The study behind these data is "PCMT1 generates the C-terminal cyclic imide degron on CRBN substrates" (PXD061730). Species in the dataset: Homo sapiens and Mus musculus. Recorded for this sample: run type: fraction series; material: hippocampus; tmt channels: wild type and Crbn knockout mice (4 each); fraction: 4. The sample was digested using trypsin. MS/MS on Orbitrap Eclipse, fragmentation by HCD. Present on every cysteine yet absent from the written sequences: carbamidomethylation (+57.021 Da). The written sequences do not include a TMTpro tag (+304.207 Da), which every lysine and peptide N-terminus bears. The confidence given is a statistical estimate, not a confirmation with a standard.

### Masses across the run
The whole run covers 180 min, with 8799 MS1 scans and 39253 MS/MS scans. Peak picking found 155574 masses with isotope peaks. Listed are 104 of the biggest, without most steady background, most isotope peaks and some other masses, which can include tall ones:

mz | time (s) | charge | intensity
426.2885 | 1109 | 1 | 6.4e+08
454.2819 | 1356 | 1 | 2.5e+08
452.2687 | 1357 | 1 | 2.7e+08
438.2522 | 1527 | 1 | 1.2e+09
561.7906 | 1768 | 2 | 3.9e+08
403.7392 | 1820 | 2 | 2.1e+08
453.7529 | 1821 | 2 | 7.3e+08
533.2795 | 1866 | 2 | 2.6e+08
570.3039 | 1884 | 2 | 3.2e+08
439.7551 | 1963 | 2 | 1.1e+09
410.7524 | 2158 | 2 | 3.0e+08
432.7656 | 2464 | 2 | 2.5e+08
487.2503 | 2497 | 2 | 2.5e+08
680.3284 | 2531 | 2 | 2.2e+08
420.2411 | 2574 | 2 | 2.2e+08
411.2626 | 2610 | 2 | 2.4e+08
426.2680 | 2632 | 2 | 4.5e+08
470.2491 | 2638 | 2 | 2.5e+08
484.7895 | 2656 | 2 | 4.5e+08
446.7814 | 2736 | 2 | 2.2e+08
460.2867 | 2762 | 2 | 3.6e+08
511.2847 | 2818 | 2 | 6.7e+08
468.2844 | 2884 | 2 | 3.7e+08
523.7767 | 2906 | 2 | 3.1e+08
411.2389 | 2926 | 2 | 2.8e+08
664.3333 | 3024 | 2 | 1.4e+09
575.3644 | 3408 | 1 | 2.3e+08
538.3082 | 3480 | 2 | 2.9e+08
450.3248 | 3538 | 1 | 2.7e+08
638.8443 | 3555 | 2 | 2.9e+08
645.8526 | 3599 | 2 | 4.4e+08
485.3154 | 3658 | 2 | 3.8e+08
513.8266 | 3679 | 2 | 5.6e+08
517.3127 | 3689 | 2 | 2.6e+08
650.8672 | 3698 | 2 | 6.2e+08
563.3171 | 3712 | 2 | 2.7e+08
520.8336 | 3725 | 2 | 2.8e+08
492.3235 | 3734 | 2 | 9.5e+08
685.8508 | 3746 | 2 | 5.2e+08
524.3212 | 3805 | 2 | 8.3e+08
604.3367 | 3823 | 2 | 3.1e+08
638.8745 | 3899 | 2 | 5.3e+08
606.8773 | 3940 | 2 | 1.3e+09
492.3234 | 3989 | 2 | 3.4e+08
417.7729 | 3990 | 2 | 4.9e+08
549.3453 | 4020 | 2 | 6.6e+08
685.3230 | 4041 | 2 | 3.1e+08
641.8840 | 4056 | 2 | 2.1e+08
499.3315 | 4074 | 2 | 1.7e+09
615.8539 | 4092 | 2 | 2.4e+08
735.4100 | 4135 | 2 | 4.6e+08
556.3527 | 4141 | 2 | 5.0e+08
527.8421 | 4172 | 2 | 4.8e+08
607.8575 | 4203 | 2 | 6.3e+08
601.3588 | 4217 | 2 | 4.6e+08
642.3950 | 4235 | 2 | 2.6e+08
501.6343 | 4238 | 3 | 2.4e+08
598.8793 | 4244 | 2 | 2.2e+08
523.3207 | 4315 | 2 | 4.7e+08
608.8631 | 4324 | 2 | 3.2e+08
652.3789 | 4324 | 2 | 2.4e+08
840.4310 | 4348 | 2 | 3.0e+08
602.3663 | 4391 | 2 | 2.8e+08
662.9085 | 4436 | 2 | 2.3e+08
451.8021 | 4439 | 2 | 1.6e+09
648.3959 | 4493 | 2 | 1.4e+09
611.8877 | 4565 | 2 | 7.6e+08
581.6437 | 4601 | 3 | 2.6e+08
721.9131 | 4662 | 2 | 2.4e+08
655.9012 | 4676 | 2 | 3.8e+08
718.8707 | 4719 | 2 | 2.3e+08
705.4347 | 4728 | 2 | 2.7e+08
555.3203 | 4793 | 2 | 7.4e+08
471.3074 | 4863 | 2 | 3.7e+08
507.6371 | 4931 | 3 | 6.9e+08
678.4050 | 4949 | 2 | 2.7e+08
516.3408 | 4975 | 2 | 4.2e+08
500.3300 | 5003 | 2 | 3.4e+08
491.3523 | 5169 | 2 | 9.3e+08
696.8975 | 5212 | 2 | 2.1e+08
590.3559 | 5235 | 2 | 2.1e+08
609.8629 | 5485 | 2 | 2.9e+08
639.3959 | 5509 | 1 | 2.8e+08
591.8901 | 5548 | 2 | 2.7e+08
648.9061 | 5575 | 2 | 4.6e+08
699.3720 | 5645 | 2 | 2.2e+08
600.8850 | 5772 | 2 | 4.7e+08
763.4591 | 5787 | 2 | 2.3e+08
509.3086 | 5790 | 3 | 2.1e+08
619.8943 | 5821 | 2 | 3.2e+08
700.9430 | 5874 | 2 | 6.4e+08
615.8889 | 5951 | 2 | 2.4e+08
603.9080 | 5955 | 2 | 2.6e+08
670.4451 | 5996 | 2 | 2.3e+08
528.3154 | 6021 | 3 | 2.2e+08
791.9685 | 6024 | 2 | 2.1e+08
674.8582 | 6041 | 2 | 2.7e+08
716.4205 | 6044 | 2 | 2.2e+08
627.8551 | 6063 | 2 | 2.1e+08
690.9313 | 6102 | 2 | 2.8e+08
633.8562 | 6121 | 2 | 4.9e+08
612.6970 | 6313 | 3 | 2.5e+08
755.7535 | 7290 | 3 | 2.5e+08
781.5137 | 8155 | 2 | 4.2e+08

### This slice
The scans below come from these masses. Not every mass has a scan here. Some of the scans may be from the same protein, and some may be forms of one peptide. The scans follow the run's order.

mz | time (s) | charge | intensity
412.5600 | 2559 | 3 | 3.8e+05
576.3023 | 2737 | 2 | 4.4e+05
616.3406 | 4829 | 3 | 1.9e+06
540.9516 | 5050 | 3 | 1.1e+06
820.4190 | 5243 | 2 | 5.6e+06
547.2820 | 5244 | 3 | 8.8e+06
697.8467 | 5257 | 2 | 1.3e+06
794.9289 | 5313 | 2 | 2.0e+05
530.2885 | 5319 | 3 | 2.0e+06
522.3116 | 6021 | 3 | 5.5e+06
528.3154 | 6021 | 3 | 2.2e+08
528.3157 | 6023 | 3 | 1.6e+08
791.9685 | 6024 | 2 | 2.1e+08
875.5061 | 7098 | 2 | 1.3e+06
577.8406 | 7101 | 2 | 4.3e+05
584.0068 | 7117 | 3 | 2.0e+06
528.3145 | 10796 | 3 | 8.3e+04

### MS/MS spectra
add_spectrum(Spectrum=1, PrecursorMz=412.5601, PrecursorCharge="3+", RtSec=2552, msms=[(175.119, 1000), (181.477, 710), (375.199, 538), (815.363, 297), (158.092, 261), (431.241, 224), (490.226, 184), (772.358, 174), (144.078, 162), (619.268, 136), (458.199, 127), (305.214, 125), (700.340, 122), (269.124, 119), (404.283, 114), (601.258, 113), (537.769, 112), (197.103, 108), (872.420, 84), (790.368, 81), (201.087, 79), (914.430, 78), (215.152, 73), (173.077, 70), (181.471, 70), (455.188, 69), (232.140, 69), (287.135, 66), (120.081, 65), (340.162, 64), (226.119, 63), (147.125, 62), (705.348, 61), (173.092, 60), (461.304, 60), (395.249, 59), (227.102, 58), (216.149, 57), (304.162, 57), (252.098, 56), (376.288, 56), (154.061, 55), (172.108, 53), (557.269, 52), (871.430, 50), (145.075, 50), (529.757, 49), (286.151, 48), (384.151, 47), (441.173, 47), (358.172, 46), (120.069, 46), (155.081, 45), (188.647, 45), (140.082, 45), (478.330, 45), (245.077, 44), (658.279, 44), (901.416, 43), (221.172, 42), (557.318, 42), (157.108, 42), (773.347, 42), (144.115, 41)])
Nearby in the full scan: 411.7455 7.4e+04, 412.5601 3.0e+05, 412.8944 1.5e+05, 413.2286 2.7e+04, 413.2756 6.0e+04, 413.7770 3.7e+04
Sequences that fit:
- VGREDAER (99%)
Protein: Kinesin-like protein KIF1A (Kif1a, P33173)
Annotated peaks: y1-H2O (157.108); y1-NH3 (158.092); int. AE-CO (173.092); y1 (175.119); int. AE (201.087); int. ED (245.077); y2-H2O (286.151); y2-NH3 (287.135); y2 (304.162); tag ion (305.214); y3-NH3 (358.172); y3 (375.199); a1 (376.288); b1 (404.283); b5(2+) (431.241); int. GRED (458.199); b2 (461.304); y4 (490.226); y5-H2O (601.258); y5 (619.268); y7-NH3 (815.363)

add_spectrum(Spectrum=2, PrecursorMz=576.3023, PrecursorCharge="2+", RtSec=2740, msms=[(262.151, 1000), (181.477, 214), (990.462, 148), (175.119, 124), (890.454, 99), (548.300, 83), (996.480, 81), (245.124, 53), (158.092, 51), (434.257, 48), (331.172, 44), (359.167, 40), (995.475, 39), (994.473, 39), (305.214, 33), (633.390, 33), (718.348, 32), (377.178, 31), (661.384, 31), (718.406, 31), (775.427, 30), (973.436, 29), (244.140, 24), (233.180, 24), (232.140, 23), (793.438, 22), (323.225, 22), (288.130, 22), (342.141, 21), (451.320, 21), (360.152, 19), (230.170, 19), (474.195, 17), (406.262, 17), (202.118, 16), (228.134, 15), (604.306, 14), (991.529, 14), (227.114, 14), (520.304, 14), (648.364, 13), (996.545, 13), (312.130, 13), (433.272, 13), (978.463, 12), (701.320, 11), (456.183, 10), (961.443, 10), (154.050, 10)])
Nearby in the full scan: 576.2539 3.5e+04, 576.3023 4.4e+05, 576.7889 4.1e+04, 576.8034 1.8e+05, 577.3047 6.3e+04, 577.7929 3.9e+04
Sequences that fit:
- ENLGGN(+0.98)SR (99%)
Protein: Kinesin-like protein KIF1A (Kif1a, P33173) (or a close relative)
Annotated peaks: y1-NH3 (158.092); y1 (175.119); int. NL (228.134); y2-H2O (244.140); y2-NH3 (245.124); y2 (262.151); tag ion (305.214); y3-H2O (359.167); y3-NH3 (360.152); y3 (377.178); a1 (406.262); b1 (434.257); y5-NH3 (474.195); a2 (520.304); b2 (548.300); y6 (604.306); a3 (633.390); b3 (661.384); y7-NH3 (701.320); y7 (718.348); b4 (718.406); b5 (775.427); b6 (890.454)

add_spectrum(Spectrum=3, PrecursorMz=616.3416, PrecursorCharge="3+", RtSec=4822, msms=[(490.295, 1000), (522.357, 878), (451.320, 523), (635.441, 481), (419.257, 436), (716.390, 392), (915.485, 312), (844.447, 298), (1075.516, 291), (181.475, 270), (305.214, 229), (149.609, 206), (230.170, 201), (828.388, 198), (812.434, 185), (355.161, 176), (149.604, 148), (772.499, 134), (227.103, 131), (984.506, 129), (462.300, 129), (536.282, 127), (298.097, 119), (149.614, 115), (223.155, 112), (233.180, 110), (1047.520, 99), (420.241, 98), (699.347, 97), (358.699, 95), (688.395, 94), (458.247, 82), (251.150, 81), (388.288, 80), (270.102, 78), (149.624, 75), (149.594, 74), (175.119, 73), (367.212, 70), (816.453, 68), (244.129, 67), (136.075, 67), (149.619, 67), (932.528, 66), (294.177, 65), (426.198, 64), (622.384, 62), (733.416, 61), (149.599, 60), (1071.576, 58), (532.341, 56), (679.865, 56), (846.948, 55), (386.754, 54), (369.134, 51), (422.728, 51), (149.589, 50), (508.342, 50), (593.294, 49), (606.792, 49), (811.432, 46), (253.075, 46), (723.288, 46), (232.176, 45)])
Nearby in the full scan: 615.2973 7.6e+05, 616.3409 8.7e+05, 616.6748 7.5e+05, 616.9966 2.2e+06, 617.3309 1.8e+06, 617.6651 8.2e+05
Sequences that fit:
- NAPEQACHLAK (99%)
Protein: 14-3-3 protein gamma (Ywhag, P61982)
Annotated peaks: int. HL-CO (223.155); int. PE (227.103); int. HL (251.150); int. CH-CO (270.102); int. CH (298.097); tag ion (305.214); int. PEQ (355.161); int. ACH (369.134); y4(2+) (386.754); b1 (419.257); int. APEQ (426.198); y1 (451.320); a2 (462.300); b2 (490.295); y2 (522.357); b8(2+) (606.792); y3 (635.441); a4 (688.395); b4 (716.390); int. PEQACH (723.288); y4 (772.499); a5 (816.453); b5 (844.447); b6 (915.485); y5 (932.528); a7 (1047.520); b7 (1075.516)

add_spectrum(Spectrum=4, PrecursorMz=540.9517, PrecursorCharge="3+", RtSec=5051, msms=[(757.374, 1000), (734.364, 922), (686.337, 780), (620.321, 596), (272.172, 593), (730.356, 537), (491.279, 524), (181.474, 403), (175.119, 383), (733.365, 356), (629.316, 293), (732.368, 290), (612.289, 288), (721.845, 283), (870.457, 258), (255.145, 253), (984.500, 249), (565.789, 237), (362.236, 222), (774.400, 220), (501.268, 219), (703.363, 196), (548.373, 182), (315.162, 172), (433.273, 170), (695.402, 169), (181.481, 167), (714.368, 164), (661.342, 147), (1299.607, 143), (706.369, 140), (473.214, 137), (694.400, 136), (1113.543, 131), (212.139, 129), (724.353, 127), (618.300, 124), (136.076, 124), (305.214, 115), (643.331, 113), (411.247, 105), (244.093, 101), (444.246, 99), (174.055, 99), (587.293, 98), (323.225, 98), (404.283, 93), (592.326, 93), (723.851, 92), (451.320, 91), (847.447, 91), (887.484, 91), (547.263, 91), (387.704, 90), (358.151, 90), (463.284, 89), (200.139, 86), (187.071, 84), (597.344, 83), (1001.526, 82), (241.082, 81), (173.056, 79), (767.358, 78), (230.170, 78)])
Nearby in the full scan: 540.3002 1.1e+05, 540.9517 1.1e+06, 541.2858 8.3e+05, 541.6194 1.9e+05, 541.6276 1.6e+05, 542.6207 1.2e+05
Sequences that fit:
- GEENLAGW(+31.99)RPR (90%)
Protein: Kinesin-like protein KIF1A (Kif1a, P33173) (or a close relative)
Annotated peaks: y1 (175.119); int. EN (244.093); y2-NH3 (255.145); y2 (272.172); tag ion (305.214); y4-NH3(2+) (315.162); b1 (362.236); y6(2+) (387.704); y3-NH3 (411.247); y7(2+) (444.246); a2 (463.284); b2 (491.279); y8(2+) (501.268); y9(2+) (565.789); a3 (592.326); b3 (620.321); y4-NH3 (629.316); y5-NH3 (686.337); y5 (703.363); a4 (706.369); b4 (734.364); y6-NH3 (757.374); y6 (774.400); b5 (847.447); y7-NH3 (870.457); y7 (887.484); y8-NH3 (984.500); y8 (1001.526); y9-NH3 (1113.543)

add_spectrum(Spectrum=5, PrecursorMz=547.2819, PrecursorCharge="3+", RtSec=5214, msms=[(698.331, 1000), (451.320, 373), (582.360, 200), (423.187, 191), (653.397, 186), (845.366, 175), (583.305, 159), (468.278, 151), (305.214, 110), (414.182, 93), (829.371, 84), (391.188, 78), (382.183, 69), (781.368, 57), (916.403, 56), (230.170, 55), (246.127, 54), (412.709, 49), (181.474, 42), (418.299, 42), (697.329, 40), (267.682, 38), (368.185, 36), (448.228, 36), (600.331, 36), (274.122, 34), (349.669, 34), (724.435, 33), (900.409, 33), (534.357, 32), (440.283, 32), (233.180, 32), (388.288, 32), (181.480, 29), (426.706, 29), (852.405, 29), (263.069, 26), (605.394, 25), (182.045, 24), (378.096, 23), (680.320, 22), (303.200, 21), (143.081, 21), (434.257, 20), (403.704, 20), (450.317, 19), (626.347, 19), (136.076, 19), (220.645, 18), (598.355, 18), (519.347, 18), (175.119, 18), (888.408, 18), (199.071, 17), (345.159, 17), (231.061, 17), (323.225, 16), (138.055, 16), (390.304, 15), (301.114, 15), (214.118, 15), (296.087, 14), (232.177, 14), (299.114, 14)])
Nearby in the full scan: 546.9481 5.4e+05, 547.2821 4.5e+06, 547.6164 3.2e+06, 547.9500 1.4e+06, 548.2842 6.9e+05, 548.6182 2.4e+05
Sequences that fit:
- YDDM(+15.99)AAAMK (99%)
Protein: 14-3-3 protein gamma (Ywhag, P61982) (or a close relative)
Annotated peaks: imm Y (136.076); int. AA (143.081); int. AAA (214.118); int. DD (231.061); int. DM(+15.99) (263.069); int. AAM (274.122); tag ion (305.214); int. AAAM (345.159); int. DDM(+15.99) (378.096); a1 (440.283); y1 (451.320); b1 (468.278); y2 (582.360); b2 (583.305); y3 (653.397); b3-H2O (680.320); b3 (698.331); y4 (724.435); b4-CH4SO (781.368); b4 (845.366); b5-CH4SO (852.405); a5 (888.408); b5 (916.403)

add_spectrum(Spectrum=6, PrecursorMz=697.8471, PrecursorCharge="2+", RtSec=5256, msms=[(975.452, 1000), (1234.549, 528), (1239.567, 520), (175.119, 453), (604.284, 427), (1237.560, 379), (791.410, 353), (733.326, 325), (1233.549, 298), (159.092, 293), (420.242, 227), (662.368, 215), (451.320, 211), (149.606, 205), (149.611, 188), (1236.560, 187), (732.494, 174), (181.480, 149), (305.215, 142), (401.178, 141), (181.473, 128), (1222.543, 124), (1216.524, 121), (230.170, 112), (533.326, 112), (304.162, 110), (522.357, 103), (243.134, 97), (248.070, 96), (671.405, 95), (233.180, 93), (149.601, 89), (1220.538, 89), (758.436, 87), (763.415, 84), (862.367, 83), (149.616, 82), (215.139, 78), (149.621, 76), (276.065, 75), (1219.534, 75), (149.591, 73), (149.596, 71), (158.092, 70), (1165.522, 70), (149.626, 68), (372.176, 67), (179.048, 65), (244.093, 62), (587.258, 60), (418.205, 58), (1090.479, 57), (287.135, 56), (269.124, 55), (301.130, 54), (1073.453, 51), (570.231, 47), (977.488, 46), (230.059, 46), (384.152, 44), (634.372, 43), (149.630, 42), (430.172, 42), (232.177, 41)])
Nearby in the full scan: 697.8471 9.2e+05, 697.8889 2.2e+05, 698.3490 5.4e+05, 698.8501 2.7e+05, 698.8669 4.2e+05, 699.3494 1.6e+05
Sequences that fit:
- DLEEWNQ(+0.98)R (99%)
Protein: Clathrin light chain B (Cltb, Q6IRU5)
Annotated peaks: y1-NH3 (158.092); imm W (159.092); y1 (175.119); int. LE-CO (215.139); int. LE (243.134); int. NQ(+0.98) (244.093); y2-NH3 (287.135); int. WN (301.130); y2 (304.162); tag ion (305.215); int. LEE (372.176); y3-NH3 (401.178); y3 (418.205); b1 (420.242); int. EWN (430.172); b2 (533.326); y4-NH3 (587.258); y4 (604.284); a3 (634.372); b3 (662.368); y5 (733.326); a4 (763.415); b4 (791.410); y6 (862.367); y7 (975.452); b5 (977.488)

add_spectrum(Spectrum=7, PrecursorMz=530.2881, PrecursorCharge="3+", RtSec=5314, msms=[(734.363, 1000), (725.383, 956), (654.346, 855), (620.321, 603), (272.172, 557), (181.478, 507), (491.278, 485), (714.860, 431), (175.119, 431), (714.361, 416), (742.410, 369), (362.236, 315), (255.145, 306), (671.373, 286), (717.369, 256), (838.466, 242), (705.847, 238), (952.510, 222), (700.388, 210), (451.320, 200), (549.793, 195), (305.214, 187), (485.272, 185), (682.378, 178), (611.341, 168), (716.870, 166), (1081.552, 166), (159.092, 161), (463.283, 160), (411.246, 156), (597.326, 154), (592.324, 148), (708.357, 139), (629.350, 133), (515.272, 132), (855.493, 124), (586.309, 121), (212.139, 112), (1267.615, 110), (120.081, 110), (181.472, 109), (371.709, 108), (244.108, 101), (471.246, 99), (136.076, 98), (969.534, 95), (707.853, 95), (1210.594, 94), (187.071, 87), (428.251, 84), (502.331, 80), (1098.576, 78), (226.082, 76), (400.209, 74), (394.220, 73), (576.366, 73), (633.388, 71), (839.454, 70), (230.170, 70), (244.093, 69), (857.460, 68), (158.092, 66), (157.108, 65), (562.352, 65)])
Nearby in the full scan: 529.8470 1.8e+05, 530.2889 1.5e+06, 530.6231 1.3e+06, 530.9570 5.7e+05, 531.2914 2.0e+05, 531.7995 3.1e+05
Compared with scan 4, this peptide measures about 31.99 Da lighter. Shared peaks include that scan's b1, b2, b3, b4, y1 and y2. Shifted by that mass, divided by the ion's charge: that scan's y5 to 671.373, y6 to 742.410, y6(2+) to 371.709, y7 to 855.493, y7(2+) to 428.251.
Sequences that fit:
- GEENLAGWRPR (99%)
Protein: Kinesin-like protein KIF1A (Kif1a, P33173) (or a close relative)
Annotated peaks: y1-H2O (157.108); y1-NH3 (158.092); imm W (159.092); y1 (175.119); int. EN-H2O (226.082); int. EN (244.093); int. GW (244.108); y2-NH3 (255.145); y2 (272.172); tag ion (305.214); b1 (362.236); y6(2+) (371.709); int. GWR (400.209); y3-NH3 (411.246); y7(2+) (428.251); a2 (463.283); int. AGWR (471.246); y8(2+) (485.272); b2 (491.278); y9(2+) (549.793); a3 (592.324); y4-NH3 (597.326); b3 (620.321); y5-NH3 (654.346); y5 (671.373); y6-NH3 (725.383); b4 (734.363); y6 (742.410); y7-NH3 (838.466); y7 (855.493); y8-NH3 (952.510); y8 (969.534); y9-NH3 (1081.552); y9 (1098.576); y10-NH3 (1210.594)

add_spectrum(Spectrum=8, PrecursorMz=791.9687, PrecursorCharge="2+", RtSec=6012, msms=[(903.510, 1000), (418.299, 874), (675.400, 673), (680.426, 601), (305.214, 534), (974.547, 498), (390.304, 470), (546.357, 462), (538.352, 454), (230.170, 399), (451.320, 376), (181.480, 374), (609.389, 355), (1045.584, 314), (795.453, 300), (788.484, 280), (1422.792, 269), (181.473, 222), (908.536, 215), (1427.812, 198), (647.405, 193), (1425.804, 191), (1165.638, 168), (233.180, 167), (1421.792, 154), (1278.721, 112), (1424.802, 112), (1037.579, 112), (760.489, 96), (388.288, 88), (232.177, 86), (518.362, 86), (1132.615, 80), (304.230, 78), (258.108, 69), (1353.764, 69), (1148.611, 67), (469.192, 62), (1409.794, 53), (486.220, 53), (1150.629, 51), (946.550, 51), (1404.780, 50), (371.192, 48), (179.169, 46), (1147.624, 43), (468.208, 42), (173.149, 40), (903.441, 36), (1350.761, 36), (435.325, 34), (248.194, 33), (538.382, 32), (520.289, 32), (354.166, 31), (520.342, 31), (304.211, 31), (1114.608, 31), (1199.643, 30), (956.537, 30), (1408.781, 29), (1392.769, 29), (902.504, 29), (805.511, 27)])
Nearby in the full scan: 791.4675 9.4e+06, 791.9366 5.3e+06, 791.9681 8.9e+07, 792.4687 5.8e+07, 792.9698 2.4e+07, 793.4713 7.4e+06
Sequences that fit:
- LQELDAASK (99%)
Protein: Clathrin light chain B (Cltb, Q6IRU5)
Annotated peaks: int. QE (258.108); tag ion (305.214); int. QEL (371.192); a1 (390.304); b1 (418.299); y1 (451.320); int. QELD (486.220); a2 (518.362); y2-H2O (520.342); y2 (538.352); b2 (546.357); y3 (609.389); a3 (647.405); b3 (675.400); y4 (680.426); a4 (760.489); b4 (788.484); y5 (795.453); b5 (903.510); y6 (908.536); a6 (946.550); b6-H2O (956.537); b6 (974.547); y7 (1037.579); b7 (1045.584); b8-H2O (1114.608); b8 (1132.615); y8-H2O (1147.624); y8-NH3 (1148.611); y8 (1165.638)

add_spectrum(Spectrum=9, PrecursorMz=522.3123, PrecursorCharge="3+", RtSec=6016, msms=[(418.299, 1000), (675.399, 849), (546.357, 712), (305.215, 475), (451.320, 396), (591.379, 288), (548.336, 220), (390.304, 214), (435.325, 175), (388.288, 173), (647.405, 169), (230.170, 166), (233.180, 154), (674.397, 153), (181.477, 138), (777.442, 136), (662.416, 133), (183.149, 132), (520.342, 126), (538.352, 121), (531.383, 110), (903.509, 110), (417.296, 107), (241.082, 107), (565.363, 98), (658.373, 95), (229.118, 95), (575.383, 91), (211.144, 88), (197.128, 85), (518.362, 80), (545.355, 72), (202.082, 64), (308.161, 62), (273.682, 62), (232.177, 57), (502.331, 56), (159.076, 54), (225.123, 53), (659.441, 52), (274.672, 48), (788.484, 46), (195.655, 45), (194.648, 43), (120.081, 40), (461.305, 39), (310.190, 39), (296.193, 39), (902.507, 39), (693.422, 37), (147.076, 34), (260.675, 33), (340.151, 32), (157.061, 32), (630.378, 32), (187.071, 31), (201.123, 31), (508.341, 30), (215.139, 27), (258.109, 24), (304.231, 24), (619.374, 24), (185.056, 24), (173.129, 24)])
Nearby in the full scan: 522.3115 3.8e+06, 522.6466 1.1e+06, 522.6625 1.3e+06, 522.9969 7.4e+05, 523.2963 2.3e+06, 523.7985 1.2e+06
Relative to scan 8, this peptide measures about 18.01 Da lighter. Shared peaks include scan 8's b1, b2, b3, b4, b5 and y1. Shifted by that mass: scan 8's y2 to 520.342, y3 to 591.379, y4 to 662.416, y5 to 777.442.
Sequences that fit:
- LQELDAAS(-18.01)K (90%)
Protein: Clathrin light chain B (Cltb, Q6IRU5)
Annotated peaks: int. DA-CO (159.076); int. DA (187.071); int. LD-CO (201.123); int. LD (229.118); int. QE (258.109); y2(2+) (260.675); y3(2+) (296.193); tag ion (305.215); a1 (390.304); b1 (418.299); y1 (451.320); y2-H2O (502.331); a2 (518.362); y2 (520.342); b2 (546.357); y3 (591.379); a3 (647.405); b3-NH3 (658.373); y4 (662.416); b3 (675.399); y5 (777.442); b4 (788.484); b5 (903.509)

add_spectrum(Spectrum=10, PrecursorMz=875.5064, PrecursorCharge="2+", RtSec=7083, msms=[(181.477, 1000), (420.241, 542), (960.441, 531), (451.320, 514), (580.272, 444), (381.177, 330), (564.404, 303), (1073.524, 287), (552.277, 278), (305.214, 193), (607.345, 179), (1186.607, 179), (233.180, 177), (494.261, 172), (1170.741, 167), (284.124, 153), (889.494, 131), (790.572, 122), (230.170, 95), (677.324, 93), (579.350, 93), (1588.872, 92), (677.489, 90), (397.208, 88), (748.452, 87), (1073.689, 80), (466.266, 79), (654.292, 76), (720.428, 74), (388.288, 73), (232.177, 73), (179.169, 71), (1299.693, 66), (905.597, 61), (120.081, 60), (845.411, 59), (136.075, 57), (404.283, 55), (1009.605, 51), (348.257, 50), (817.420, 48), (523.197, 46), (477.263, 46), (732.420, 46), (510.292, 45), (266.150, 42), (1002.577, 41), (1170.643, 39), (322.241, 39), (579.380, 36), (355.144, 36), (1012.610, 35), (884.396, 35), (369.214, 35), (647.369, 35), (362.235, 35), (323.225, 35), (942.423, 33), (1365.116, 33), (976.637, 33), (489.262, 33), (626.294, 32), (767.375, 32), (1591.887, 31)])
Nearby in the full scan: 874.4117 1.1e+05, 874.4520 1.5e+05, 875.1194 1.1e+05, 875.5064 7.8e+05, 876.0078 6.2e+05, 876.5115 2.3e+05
Sequences that fit:
- DCPPADLIIK (99%)
Protein: Glutathione S-transferase theta-1 (Gstt1, Q64471)
Annotated peaks: int. PPA (266.150); int. PAD (284.124); tag ion (305.214); int. CPP (355.144); int. PPAD (381.177); int. PADL (397.208); b1 (420.241); y1 (451.320); int. PPADL (494.261); int. PADLI (510.292); a2 (552.277); y2 (564.404); b2 (580.272); int. PPADLI (607.345); b3 (677.324); y3 (677.489); y4 (790.572); a5 (817.420); b5 (845.411); y5 (905.597); b6-H2O (942.423); b6 (960.441); y6 (976.637); b7 (1073.524); y7 (1073.689); y8 (1170.741); b8 (1186.607); b9 (1299.693)

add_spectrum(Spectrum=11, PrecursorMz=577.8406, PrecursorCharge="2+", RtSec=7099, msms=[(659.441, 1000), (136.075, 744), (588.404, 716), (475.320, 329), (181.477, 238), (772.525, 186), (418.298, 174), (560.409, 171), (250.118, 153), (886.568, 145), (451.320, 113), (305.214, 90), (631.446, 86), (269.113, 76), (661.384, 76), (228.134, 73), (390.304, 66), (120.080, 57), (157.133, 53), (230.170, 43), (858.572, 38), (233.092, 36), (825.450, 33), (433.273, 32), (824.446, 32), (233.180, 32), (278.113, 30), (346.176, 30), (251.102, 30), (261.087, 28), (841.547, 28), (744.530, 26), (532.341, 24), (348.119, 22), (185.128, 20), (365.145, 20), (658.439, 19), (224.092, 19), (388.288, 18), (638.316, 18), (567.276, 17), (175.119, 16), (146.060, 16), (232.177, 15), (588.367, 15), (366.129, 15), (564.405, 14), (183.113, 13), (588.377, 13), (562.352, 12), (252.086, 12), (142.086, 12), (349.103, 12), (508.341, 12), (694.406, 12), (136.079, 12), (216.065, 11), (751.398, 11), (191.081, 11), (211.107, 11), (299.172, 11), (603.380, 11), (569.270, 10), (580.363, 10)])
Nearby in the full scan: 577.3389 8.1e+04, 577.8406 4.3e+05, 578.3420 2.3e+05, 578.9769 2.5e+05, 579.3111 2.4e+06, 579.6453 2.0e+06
Sequences that fit:
- LGLALNYS (98%)
Protein: 14-3-3 protein gamma (Ywhag, P61982)
Annotated peaks: imm Y (136.075); int. LA-CO (157.133); int. LA (185.128); int. LN (228.134); int. NY-CO (250.118); y2-H2O (251.102); y2 (269.113); int. NY (278.113); int. ALN (299.172); tag ion (305.214); y3-H2O (365.145); y3-NH3 (366.129); a1 (390.304); b1 (418.298); b2 (475.320); a3 (560.409); y5 (567.276); b3 (588.404); a4 (631.446); b4 (659.441); a5 (744.530); b5 (772.525); a6 (858.572); b6 (886.568)

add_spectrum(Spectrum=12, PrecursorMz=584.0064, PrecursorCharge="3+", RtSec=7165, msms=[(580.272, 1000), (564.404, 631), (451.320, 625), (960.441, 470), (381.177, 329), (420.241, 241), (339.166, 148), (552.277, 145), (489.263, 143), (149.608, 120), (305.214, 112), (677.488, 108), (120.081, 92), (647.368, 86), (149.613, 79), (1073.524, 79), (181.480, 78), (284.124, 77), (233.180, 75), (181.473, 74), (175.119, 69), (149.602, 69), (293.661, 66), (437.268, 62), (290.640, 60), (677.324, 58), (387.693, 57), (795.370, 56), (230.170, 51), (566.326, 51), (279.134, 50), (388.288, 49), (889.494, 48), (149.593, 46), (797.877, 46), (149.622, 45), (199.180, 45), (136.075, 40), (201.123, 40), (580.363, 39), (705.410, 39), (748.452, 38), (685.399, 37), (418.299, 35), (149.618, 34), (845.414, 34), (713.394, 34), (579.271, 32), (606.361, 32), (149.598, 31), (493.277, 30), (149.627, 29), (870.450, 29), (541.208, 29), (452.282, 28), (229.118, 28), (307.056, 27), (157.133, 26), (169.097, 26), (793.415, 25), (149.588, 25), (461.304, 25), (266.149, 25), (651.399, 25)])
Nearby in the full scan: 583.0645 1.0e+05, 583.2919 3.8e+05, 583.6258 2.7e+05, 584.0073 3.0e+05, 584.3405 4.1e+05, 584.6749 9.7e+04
Same neutral mass as scan 10, in a different charge state. Recurring here: scan 10's b2, b3, b5, b6, b7, y1, y2 and y3.
Sequences that fit:
- DCPPADLIIK (99%)
Protein: Glutathione S-transferase theta-1 (Gstt1, Q64471)
Annotated peaks: int. PA (169.097); int. DL-CO (201.123); int. DL (229.118); int. PPA (266.149); int. PAD (284.124); tag ion (305.214); int. PPAD (381.177); b1 (420.241); y1 (451.320); a2 (552.277); y2 (564.404); b2 (580.272); b3 (677.324); y3 (677.488); b5 (845.414); b6 (960.441); b7 (1073.524)

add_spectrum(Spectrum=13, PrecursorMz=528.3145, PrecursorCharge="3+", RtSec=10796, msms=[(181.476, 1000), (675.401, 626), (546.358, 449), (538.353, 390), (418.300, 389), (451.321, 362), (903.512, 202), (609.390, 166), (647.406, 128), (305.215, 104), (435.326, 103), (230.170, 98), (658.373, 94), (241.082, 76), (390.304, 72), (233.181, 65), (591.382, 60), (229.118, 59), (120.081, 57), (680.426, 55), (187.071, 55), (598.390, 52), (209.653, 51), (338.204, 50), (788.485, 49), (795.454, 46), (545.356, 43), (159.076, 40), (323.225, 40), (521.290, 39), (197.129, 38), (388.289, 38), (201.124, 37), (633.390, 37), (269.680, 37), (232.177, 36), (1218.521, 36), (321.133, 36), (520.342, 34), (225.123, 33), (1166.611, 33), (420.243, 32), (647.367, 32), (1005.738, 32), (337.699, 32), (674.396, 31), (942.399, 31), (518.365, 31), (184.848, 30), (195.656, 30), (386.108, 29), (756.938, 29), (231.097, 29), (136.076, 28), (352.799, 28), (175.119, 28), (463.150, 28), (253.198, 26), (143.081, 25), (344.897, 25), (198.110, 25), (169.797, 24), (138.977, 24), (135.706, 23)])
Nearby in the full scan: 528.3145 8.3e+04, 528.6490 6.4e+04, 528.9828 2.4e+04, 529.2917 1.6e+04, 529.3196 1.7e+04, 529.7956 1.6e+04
Same neutral mass as scan 8, at another charge, but 80 min later. Shared peaks include scan 8's b3, b4, b5, y1, y2, y3, y4 and y5.
Sequences that fit:
- LQELDAASK (99%)
Protein: Clathrin light chain B (Cltb, Q6IRU5)
Annotated peaks: int. AA (143.081); int. AS (159.076); int. DA (187.071); int. LD-CO (201.124); int. LD (229.118); y2(2+) (269.680); tag ion (305.215); a1 (390.304); b1 (418.300); y1 (451.321); a2 (518.365); y2-H2O (520.342); y2 (538.353); b2 (546.358); y3-H2O (591.382); y3 (609.390); a3 (647.406); b3-NH3 (658.373); b3 (675.401); y4 (680.426); b4 (788.485); y5 (795.454); b5 (903.512)

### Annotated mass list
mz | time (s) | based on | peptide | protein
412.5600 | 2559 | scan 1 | VGREDAER | Kif1a
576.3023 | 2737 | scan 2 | ENLGGN(+0.98)SR | Kif1a (or a close relative)
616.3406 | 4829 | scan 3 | NAPEQACHLAK | Ywhag
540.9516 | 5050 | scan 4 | GEENLAGW(+31.99)RPR | Kif1a (or a close relative)
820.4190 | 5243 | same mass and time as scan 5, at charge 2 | YDDM(+15.99)AAAMK | Ywhag (or a close relative)
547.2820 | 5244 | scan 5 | YDDM(+15.99)AAAMK | Ywhag (or a close relative)
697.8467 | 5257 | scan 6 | DLEEWNQ(+0.98)R | Cltb
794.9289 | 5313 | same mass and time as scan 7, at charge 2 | GEENLAGWRPR | Kif1a (or a close relative)
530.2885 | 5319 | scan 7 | GEENLAGWRPR | Kif1a (or a close relative)
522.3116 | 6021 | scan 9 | LQELDAAS(-18.01)K | Cltb
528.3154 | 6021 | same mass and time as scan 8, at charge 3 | LQELDAASK | Cltb
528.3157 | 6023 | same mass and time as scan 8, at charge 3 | LQELDAASK | Cltb
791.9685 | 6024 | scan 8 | LQELDAASK | Cltb
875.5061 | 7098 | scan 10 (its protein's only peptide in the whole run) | DCPPADLIIK | Gstt1 (rests on one peptide)
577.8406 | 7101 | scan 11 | LGLALNYS | Ywhag
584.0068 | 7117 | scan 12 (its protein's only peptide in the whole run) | DCPPADLIIK | Gstt1 (rests on one peptide)
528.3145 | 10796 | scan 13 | LQELDAASK | Cltb

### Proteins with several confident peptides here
- Scans 1, 2, 4 and 7: 3 peptides of Kinesin-like protein KIF1A (Kif1a, P33173). These scans cover residues 317-324, 518-525 and 1362-1372 of its 1695 residues. 2 of the peptides could also come from a close relative.
- Scans 3, 5 and 11: 3 peptides of 14-3-3 protein gamma (Ywhag, P61982). These scans cover residues 20-28, 173-180 and 188-198 of its 247 residues. 1 of the peptides could also come from a close relative.
- Scans 6, 8, 9 and 13: 2 peptides of Clathrin light chain B (Cltb, Q6IRU5). These scans cover residues 114-122 and 135-142 of its 229 residues.